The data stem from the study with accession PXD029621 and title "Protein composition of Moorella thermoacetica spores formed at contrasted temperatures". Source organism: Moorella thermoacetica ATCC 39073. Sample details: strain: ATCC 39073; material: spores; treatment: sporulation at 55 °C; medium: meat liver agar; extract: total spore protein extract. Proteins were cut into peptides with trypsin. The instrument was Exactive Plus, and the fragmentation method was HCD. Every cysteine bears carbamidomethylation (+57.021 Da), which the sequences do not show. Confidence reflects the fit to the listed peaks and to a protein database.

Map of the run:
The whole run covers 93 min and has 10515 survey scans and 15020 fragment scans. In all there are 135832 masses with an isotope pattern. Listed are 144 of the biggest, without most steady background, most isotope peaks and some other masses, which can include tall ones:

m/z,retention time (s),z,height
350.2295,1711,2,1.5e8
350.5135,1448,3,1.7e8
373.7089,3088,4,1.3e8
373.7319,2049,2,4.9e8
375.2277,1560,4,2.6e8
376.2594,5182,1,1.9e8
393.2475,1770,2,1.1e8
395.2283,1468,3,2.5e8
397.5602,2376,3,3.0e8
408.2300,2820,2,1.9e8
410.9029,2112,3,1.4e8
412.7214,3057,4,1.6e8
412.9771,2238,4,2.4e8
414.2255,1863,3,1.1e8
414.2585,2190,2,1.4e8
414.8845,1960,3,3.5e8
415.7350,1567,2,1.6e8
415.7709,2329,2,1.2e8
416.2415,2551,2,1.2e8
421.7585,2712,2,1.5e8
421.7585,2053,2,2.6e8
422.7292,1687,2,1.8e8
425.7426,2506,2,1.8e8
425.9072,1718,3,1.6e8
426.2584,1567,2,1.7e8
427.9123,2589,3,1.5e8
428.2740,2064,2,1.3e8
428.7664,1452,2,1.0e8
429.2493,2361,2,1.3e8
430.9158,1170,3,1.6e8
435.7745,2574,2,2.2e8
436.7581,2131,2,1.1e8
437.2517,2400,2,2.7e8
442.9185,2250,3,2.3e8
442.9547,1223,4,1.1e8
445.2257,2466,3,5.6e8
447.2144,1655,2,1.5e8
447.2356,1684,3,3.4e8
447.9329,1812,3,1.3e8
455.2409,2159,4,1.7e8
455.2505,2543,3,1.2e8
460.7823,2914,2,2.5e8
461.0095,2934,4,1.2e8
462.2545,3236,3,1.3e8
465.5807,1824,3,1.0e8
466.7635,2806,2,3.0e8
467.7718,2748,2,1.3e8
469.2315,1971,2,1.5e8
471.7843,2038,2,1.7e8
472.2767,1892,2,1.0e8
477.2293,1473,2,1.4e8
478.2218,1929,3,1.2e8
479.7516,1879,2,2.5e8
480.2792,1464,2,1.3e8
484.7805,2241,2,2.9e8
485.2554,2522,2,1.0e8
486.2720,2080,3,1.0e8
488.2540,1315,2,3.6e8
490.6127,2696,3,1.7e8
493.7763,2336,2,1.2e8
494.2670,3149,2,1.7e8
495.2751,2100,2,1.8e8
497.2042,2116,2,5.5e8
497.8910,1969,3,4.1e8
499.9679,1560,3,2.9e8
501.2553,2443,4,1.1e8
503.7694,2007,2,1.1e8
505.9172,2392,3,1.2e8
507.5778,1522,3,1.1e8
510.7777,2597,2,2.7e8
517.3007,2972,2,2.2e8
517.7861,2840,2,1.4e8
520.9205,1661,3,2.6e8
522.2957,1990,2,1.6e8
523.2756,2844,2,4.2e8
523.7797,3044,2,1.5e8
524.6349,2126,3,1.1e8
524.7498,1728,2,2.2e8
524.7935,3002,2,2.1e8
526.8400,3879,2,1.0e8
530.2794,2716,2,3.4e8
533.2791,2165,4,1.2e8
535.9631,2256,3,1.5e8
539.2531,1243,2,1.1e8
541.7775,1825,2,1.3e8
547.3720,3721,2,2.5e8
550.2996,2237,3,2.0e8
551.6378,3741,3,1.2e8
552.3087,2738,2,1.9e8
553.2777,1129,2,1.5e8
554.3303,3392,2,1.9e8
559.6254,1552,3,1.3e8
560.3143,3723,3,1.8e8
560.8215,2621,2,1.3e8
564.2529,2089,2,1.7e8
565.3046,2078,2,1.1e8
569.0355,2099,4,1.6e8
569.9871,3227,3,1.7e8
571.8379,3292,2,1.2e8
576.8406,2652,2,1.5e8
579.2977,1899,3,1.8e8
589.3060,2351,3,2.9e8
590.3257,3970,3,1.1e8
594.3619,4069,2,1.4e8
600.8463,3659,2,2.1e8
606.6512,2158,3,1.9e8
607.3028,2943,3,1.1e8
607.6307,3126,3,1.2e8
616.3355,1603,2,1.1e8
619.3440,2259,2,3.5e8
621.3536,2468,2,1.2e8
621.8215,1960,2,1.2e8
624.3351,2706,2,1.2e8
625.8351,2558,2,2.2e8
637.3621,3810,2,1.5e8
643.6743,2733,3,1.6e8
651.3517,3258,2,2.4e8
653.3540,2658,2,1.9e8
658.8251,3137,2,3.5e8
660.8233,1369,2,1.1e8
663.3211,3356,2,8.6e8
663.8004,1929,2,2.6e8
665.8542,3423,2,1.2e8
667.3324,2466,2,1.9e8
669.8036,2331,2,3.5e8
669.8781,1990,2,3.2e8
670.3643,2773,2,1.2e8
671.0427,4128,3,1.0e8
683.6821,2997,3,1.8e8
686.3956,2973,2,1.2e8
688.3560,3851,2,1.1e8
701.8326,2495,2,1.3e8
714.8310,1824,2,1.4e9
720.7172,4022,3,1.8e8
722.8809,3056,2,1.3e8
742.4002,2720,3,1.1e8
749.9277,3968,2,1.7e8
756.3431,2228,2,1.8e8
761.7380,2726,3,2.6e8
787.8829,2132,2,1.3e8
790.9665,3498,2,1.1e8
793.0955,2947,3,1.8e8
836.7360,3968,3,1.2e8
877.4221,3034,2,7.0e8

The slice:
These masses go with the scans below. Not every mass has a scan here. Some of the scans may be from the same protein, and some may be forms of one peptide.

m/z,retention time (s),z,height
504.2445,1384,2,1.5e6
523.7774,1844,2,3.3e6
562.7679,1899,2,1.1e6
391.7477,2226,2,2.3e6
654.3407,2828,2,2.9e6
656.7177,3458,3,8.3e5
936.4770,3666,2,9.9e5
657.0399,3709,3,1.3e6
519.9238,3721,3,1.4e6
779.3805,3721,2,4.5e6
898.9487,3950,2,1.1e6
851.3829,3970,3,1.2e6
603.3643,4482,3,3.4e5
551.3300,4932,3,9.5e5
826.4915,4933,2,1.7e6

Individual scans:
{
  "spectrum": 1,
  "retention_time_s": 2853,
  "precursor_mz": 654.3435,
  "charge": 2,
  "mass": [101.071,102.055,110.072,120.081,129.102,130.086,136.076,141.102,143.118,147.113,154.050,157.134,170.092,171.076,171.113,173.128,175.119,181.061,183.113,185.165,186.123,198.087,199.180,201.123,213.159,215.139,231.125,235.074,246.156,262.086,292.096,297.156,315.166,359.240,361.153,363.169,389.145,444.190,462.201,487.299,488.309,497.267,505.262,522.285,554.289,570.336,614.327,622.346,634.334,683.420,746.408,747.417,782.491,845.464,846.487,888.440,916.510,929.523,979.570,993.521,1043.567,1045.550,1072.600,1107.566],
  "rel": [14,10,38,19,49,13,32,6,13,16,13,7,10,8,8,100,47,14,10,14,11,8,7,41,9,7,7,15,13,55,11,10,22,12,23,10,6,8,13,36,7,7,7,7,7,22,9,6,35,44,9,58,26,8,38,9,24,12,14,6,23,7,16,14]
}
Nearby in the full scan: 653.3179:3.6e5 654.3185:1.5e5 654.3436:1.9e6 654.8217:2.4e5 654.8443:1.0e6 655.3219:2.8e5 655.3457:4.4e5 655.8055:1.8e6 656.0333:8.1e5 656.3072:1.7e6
Candidate: TVNM[Oxidation]VLM[Oxidation]GALAR (99%)
Protein: Pyruvate ferredoxin/flavodoxin oxidoreductase (Moth_2276, Q2RG76)
Peaks accounted for: 173.128 (a2), 175.119 (y1), 183.113 (b2-H2O), 185.165 (internal VL-CO), 201.123 (b2), 213.159 (internal VL), 246.156 (y2), 262.086 (internal NM[Oxidation]), 297.156 (b3-H2O), 315.166 (b3), 359.240 (y3), 361.153 (internal VNM[Oxidation]), 444.190 (b4-H2O), 462.201 (b4), 487.299 (y5), 497.267 (y9(2+)), 522.285 (y10-CH4SO(2+)), 554.289 (y10(2+)), 570.336 (y6-CH4SO), 622.346 (precursor-CH4SO(2+)), 634.334 (y6), 683.420 (y7-CH4SO), 747.417 (y7), 782.491 (y8-CH4SO), 846.487 (y8), 929.523 (y9-CH4SO), 993.521 (y9), 1043.567 (y10-CH4SO), 1107.566 (y10)

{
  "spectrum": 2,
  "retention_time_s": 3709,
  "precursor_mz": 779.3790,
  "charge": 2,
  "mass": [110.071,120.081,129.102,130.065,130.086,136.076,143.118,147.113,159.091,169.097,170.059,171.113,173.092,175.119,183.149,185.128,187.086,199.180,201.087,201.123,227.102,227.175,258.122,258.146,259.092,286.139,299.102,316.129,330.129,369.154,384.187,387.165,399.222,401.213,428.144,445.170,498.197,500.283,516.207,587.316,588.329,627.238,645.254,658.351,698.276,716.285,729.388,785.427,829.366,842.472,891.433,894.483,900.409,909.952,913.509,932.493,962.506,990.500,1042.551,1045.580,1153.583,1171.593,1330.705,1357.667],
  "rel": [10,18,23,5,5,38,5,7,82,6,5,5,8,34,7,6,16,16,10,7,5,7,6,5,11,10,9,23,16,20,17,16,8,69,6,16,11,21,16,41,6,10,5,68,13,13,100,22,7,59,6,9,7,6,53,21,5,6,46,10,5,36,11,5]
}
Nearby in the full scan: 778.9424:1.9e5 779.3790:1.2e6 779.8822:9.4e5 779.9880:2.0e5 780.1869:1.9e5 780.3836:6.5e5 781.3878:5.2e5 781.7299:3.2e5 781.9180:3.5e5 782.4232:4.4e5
Candidate: EAWEEALAASVPER (99%)
Protein: Pyruvate ferredoxin/flavodoxin oxidoreductase (Moth_2276, Q2RG76)
Peaks accounted for: 159.091 (W immonium), 173.092 (a2), 175.119 (y1), 185.128 (internal AL), 201.087 (b2), 227.102 (internal PE), 258.122 (internal AW), 258.146 (internal ASV), 259.092 (internal EE), 316.129 (internal WE), 330.129 (internal EEA), 369.154 (b3-H2O), 384.187 (y3-NH3), 387.165 (b3), 401.213 (y3), 445.170 (internal WEE), 498.197 (b4-H2O), 500.283 (y4), 516.207 (b4), 587.316 (y5), 627.238 (b5-H2O), 645.254 (b5), 658.351 (y6), 698.276 (b6-H2O), 716.285 (b6), 729.388 (y7), 829.366 (b7), 842.472 (y8), 900.409 (b8), 913.509 (y9), 1042.551 (y10), 1153.583 (y11-H2O), 1171.593 (y11), 1357.667 (y12)

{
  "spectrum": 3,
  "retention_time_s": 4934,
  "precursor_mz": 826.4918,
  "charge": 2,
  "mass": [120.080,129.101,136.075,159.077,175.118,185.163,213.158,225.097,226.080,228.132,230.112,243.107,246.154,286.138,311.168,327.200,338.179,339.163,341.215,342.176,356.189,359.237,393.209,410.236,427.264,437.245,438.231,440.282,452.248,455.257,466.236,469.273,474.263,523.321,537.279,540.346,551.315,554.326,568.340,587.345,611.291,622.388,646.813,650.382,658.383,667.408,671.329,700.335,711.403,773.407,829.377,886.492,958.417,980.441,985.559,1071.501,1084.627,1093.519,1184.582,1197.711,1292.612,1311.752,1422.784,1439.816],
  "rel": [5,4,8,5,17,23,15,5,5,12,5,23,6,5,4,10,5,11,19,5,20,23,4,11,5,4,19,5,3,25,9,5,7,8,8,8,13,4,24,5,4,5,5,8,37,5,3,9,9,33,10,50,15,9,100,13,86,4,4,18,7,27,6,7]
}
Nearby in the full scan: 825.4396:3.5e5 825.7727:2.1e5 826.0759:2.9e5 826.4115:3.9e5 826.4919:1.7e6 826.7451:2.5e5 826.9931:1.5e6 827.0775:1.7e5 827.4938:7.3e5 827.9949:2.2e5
Candidate: LVQNLVVLDALDLAR (99%)
Protein: Pyruvate ferredoxin/flavodoxin oxidoreductase (Moth_2276, Q2RG76)
Peaks accounted for: 175.118 (y1), 185.163 (a2), 213.158 (b2), 228.132 (internal VQ), 243.107 (internal QN), 246.154 (y2), 327.200 (internal NLV), 341.215 (b3), 342.176 (internal VQN), 356.189 (internal QNL), 359.237 (y3), 427.264 (a4), 437.245 (b4-H2O), 438.231 (b4-NH3), 455.257 (b4), 474.263 (y4), 540.346 (a5), 551.315 (b5-NH3), 568.340 (b5), 587.345 (y5), 650.382 (b6-NH3), 658.383 (y6), 667.408 (b6), 711.403 (y13-H2O(2+)), 773.407 (y7), 886.492 (y8), 985.559 (y9), 1084.627 (y10), 1197.711 (y11), 1311.752 (y12), 1422.784 (y13-NH3), 1439.816 (y13)
Another precursor seems to contribute: IYDRPGYDLQAILEEYAGYAR (3+, m/z 826.08): 466.236 (y4), 700.335 (y6), 829.377 (y7), 958.417 (y8), 980.441 (b8), 1071.501 (y9), 1093.519 (b9), 1184.582 (y10), 1292.612 (b11)

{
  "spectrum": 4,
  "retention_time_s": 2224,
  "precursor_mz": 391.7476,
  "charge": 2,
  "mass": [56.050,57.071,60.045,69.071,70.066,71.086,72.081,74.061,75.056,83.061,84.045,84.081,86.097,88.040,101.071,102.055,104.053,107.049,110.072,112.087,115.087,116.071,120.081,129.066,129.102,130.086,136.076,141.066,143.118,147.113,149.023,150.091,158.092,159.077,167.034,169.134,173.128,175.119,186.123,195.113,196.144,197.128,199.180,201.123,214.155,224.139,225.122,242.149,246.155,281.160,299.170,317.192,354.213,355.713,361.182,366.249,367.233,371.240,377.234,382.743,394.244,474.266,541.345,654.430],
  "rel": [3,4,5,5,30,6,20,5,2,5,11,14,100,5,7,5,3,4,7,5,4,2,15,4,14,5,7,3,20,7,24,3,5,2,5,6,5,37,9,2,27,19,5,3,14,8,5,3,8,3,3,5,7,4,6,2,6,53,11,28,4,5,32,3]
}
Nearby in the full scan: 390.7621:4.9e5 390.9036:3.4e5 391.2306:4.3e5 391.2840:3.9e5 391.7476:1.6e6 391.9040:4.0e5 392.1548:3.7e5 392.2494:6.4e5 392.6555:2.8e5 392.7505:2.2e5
Candidate: QLGIPVR (99%)
Protein: Radical SAM (Moth_1245, Q2RJ30)
Peaks accounted for: 70.066 (P immonium), 72.081 (V immonium), 84.045 (Q-NH3 immonium), 86.097 (L/I immonium), 101.071 (a1), 112.087 (R-NH3 immonium), 158.092 (y1-NH3), 169.134 (internal PV-CO), 175.119 (y1), 197.128 (internal PV), 214.155 (a2), 224.139 (b2-H2O), 225.122 (b2-NH3), 242.149 (b2), 281.160 (b3-H2O), 299.170 (b3), 354.213 (y3-NH3), 367.233 (internal GIPV), 371.240 (y3), 382.743 (precursor-H2O(2+)), 394.244 (b4-H2O), 541.345 (y5), 654.430 (y6)

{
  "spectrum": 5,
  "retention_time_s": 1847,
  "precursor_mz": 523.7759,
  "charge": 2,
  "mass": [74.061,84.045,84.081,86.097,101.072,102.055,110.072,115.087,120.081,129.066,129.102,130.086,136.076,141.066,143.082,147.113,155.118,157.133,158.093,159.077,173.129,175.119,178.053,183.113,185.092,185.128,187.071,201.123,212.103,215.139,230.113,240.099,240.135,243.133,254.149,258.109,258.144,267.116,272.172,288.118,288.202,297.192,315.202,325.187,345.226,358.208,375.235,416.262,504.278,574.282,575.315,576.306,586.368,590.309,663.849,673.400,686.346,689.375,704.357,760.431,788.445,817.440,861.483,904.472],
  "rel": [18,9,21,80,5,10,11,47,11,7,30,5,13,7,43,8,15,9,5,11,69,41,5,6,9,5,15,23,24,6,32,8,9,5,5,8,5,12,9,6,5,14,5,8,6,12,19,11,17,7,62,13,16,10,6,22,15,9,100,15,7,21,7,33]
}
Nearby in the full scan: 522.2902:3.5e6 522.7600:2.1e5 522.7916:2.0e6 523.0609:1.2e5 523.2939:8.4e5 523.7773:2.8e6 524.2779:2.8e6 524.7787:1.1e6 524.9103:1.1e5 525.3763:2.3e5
Candidate: AASIEAESLR (99%)
Protein: Radical SAM (Moth_1245, Q2RJ30)
Peaks accounted for: 84.045 (E-H2O immonium), 86.097 (L/I immonium), 102.055 (E immonium), 115.087 (a2), 141.066 (internal AS-H2O), 143.082 (b2), 158.093 (y1-NH3), 159.077 (internal AS), 173.129 (internal SI-CO), 175.119 (y1), 183.113 (internal SI-H2O), 201.123 (internal SI), 212.103 (b3-H2O), 215.139 (internal IE-CO), 230.113 (b3), 243.133 (internal IE), 288.118 (internal AES), 288.202 (y2), 325.187 (b4-H2O), 358.208 (y3-NH3), 375.235 (y3), 504.278 (y4), 575.315 (y5), 686.346 (y6-H2O), 704.357 (y6), 817.440 (y7), 904.472 (y8)

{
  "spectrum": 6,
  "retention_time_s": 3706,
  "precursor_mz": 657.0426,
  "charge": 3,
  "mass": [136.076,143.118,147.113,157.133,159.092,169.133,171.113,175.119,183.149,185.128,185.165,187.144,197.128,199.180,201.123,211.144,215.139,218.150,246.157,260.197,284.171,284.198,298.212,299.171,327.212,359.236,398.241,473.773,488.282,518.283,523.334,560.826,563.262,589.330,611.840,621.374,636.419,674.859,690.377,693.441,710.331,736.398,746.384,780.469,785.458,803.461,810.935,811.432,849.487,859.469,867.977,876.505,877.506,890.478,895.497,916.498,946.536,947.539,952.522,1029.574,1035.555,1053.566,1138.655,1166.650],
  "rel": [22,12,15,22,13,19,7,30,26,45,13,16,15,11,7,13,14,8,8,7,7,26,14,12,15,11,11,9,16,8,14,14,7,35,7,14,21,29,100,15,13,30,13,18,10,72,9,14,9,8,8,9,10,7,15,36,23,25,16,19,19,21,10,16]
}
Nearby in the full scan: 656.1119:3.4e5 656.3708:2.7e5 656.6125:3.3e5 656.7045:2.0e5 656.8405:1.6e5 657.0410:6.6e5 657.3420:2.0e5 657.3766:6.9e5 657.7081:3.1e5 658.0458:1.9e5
Candidate: GLRPVLGSN[Deamidated]GTLLTTELAR (98%)
Protein: Radical SAM (Moth_1245, Q2RJ30)
Peaks accounted for: 143.118 (a2), 157.133 (internal LA-CO), 169.133 (internal PV-CO), 171.113 (b2), 175.119 (y1), 185.128 (internal LA), 187.144 (internal TL-CO), 197.128 (internal PV), 215.139 (internal TL), 246.157 (y2), 327.212 (b3), 359.236 (y3), 488.282 (y4), 518.283 (b11-H2O(2+)), 523.334 (b5), 589.330 (y5), 636.419 (b6), 690.377 (y6), 693.441 (b7), 780.469 (b8), 803.461 (y7), 895.497 (b9), 947.539 (y18-H2O(2+)), 952.522 (b10), 1035.555 (b11-H2O), 1053.566 (b11), 1138.655 (a12), 1166.650 (b12)

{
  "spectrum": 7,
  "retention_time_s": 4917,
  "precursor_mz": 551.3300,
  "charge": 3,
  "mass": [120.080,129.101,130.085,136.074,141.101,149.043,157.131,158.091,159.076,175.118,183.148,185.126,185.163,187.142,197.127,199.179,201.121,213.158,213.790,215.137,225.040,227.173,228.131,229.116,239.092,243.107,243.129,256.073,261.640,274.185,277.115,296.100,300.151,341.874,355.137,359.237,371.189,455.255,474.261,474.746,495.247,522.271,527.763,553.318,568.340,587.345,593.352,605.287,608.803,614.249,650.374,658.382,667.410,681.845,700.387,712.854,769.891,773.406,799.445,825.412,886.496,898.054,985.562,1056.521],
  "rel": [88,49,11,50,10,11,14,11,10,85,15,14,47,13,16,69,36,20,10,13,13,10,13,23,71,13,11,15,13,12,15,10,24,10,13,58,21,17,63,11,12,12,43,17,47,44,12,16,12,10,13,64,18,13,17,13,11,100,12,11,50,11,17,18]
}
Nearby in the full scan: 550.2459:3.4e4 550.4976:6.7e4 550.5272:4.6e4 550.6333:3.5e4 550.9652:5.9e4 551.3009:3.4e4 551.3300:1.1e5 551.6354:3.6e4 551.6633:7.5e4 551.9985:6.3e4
Same neutral mass as scan 3, in a different charge state and at about the same time. Shared peaks include that scan's y1, y3, y4, y5, y6, y7, y8 and y9.
Candidate: LVQNLVVLDALDLAR (99%)
Protein: Pyruvate ferredoxin/flavodoxin oxidoreductase (Moth_2276, Q2RG76)
Peaks accounted for: 158.091 (y1-NH3), 175.118 (y1), 185.163 (a2), 213.158 (b2), 300.151 (internal LDA), 359.237 (y3), 455.255 (b4), 474.261 (y4), 568.340 (b5), 587.345 (y5), 650.374 (b6-NH3), 658.382 (y6), 667.410 (b6), 773.406 (y7), 886.496 (y8), 985.562 (y9)

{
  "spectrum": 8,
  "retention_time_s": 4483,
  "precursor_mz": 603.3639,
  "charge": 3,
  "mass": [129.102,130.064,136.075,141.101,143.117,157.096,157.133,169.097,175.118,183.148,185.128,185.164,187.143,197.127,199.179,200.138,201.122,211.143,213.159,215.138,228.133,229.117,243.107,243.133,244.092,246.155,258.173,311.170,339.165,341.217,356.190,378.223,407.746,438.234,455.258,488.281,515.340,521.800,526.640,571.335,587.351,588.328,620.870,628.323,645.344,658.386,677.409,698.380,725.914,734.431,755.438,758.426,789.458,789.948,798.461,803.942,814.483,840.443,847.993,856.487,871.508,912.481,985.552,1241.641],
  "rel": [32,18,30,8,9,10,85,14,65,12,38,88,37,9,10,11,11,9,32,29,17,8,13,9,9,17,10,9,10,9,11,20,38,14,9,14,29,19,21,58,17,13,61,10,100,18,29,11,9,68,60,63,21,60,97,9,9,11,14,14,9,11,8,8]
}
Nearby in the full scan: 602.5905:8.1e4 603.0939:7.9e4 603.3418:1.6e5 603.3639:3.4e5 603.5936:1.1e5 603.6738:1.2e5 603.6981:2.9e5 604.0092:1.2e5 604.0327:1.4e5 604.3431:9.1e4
Compared with scan 3, the neutral mass is about 156.10 Da heavier. The peaks in common include scan 3's b2, b3, b4 and y1. Moved by the same mass: that scan's y3 to 515.340 (y4 here), y6 to 814.483 (y7 here).
Candidate: LVQNLVVLDALDLARR (99%)
Protein: Pyruvate ferredoxin/flavodoxin oxidoreductase (Moth_2276, Q2RG76)
Peaks accounted for: 157.133 (internal AL-CO), 175.118 (y1), 185.128 (internal AL), 185.164 (a2), 200.138 (internal VQ-CO), 201.122 (internal LD-CO), 213.159 (b2), 228.133 (internal VQ), 229.117 (internal LD), 243.107 (internal QN), 258.173 (y4(2+)), 341.217 (b3), 356.190 (internal QNL), 407.746 (y7(2+)), 438.234 (b4-NH3), 455.258 (b4), 515.340 (y4), 521.800 (y9(2+)), 571.335 (y10(2+)), 620.870 (y11(2+)), 677.409 (y12(2+)), 725.914 (y13-NH3(2+)), 734.431 (y13(2+)), 789.458 (y14-H2O(2+)), 789.948 (y14-NH3(2+)), 798.461 (y14(2+)), 814.483 (y7), 847.993 (y15(2+)), 912.481 (y8-NH3)

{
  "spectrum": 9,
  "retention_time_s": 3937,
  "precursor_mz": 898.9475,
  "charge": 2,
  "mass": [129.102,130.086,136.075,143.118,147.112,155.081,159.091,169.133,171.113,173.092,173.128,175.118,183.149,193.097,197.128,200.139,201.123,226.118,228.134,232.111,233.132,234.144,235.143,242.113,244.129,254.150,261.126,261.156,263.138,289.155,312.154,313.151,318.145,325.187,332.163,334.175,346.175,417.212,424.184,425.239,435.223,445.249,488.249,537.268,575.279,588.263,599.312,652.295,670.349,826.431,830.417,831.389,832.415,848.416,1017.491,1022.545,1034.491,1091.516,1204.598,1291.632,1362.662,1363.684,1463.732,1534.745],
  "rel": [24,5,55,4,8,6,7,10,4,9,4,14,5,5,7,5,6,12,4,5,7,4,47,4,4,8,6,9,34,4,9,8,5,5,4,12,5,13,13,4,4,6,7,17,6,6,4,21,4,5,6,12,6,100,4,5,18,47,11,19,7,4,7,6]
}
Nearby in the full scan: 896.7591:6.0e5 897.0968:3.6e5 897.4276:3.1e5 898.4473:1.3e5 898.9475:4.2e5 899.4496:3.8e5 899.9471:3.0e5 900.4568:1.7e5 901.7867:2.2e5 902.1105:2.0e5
Candidate: no confident match

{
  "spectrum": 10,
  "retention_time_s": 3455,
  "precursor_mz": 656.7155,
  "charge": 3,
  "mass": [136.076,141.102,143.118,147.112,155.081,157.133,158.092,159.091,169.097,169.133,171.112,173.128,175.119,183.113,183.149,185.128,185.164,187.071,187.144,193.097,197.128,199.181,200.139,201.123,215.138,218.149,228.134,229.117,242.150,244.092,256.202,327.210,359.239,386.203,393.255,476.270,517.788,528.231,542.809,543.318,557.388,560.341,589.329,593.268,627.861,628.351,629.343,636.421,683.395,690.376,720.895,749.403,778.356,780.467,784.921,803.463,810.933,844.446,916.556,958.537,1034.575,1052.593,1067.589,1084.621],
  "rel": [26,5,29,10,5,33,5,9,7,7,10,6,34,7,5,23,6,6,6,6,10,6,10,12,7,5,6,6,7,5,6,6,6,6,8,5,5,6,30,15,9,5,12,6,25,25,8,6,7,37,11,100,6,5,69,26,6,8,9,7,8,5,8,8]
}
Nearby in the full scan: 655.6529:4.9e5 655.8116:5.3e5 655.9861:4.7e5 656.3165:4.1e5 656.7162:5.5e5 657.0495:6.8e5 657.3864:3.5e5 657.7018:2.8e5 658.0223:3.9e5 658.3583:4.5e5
Compared with scan 6, this peptide measures about 0.98 Da lighter. Recurring here: that scan's b3, b6, b8, y1, y3, y5, y6 and y7. Moved by the same mass: scan 6's b11 to 1052.593.
Candidate: GLRPVLGSNGTLLTTELAR (99%)
Protein: Radical SAM (Moth_1245, Q2RJ30)
Peaks accounted for: 143.118 (a2), 158.092 (y1-NH3), 171.112 (b2), 175.119 (y1), 327.210 (b3), 359.239 (y3), 386.203 (internal NGTL), 476.270 (b10(2+)), 517.788 (b11-H2O(2+)), 589.329 (y5), 629.343 (y12-H2O(2+)), 636.421 (b6), 690.376 (y6), 780.467 (b8), 803.463 (y7), 916.556 (y8), 1034.575 (b11-H2O), 1052.593 (b11)

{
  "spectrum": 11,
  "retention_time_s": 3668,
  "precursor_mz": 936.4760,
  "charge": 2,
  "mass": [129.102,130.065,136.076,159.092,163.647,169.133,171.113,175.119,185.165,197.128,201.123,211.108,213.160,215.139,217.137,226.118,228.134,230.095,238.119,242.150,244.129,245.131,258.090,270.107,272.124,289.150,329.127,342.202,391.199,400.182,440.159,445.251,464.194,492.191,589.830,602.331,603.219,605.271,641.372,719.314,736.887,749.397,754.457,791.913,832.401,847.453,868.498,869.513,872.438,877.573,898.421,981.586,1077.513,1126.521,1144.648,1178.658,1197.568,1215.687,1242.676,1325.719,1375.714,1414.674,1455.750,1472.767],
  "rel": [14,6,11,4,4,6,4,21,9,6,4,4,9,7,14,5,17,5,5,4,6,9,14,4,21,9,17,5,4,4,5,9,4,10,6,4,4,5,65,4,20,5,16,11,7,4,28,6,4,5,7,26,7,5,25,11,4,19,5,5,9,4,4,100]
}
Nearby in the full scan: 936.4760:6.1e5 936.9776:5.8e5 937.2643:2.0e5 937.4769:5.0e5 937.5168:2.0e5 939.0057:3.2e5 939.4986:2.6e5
Candidate: GDVQPCAYLNLPVGNVR (99%)
Protein: Radical SAM (Moth_1245, Q2RJ30)
Peaks accounted for: 136.076 (Y immonium), 169.133 (internal PV-CO), 175.119 (y1), 197.128 (internal PV), 226.118 (internal QP), 228.134 (internal VQ), 230.095 (internal PC-CO), 244.129 (a3), 258.090 (internal PC), 272.124 (b3), 329.127 (internal PCA), 391.199 (internal YLN), 400.182 (b4), 445.251 (y4), 492.191 (internal PCAY), 605.271 (internal PCAYL), 641.372 (y6), 719.314 (internal PCAYLN), 736.887 (y13(2+)), 754.457 (y7), 868.498 (y8), 981.586 (y9), 1144.648 (y10), 1215.687 (y11), 1375.714 (y12), 1455.750 (y13-NH3), 1472.767 (y13)

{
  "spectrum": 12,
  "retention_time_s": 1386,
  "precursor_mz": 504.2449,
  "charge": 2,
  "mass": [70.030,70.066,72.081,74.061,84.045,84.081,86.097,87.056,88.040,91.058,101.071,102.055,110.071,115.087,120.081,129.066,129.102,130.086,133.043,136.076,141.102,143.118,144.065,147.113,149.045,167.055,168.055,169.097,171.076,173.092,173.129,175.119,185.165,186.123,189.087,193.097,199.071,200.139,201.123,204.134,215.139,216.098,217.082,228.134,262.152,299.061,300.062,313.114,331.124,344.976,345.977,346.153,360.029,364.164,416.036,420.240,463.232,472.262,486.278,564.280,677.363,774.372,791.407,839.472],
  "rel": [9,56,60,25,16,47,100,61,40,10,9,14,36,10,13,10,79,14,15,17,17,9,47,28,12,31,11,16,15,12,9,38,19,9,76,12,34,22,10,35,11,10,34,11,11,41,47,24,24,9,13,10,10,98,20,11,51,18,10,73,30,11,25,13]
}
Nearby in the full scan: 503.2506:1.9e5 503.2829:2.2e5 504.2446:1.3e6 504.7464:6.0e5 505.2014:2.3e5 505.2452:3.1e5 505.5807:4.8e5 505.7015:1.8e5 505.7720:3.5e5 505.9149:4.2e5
Candidate: TDNILEM[Oxidation]R (99%)
Protein: Arabinose import ATP-binding protein AraG (araG, A0A1J5NW65, Neomoorella thermoacetica)
Peaks accounted for: 74.061 (a1), 84.045 (E-H2O immonium), 86.097 (L/I immonium), 87.056 (N immonium), 88.040 (D immonium), 102.055 (E immonium), 175.119 (y1), 189.087 (a2), 199.071 (b2-H2O), 217.082 (b2), 313.114 (b3-H2O), 331.124 (b3), 564.280 (y4), 677.363 (y5), 774.372 (y6-NH3), 791.407 (y6)

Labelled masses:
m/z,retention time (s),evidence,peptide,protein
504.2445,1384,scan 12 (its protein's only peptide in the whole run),TDNILEM[Oxidation]R,araG (rests on one peptide)
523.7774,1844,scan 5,AASIEAESLR,Radical SAM (Q2RJ30)
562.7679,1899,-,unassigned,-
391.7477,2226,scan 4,QLGIPVR,Radical SAM (Q2RJ30)
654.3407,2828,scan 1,TVNM[Oxidation]VLM[Oxidation]GALAR,Pyruvate ferredoxin/flavodoxin oxidoreductase (Q2RG76)
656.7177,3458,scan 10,GLRPVLGSNGTLLTTELAR,Radical SAM (Q2RJ30)
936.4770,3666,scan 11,GDVQPCAYLNLPVGNVR,Radical SAM (Q2RJ30)
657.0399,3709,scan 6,GLRPVLGSN[Deamidated]GTLLTTELAR,Radical SAM (Q2RJ30)
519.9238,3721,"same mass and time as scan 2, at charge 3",EAWEEALAASVPER,Pyruvate ferredoxin/flavodoxin oxidoreductase (Q2RG76)
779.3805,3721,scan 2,EAWEEALAASVPER,Pyruvate ferredoxin/flavodoxin oxidoreductase (Q2RG76)
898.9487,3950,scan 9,unassigned,-
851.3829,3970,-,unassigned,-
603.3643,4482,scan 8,LVQNLVVLDALDLARR,Pyruvate ferredoxin/flavodoxin oxidoreductase (Q2RG76)
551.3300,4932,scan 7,LVQNLVVLDALDLAR,Pyruvate ferredoxin/flavodoxin oxidoreductase (Q2RG76)
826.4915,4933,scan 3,LVQNLVVLDALDLAR,Pyruvate ferredoxin/flavodoxin oxidoreductase (Q2RG76)

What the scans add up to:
- Scans 1, 2, 3, 7 and 8: 4 peptides of Pyruvate ferredoxin/flavodoxin oxidoreductase (Moth_2276, Q2RG76). These scans cover residues 125-140, 146-157 and 164-177 of its 192 residues.
- Scans 4, 5, 6, 10 and 11: 4 peptides of Radical SAM (Moth_1245, Q2RJ30). These scans cover residues 74-92, 181-190, 226-232 and 250-266 of its 335 residues.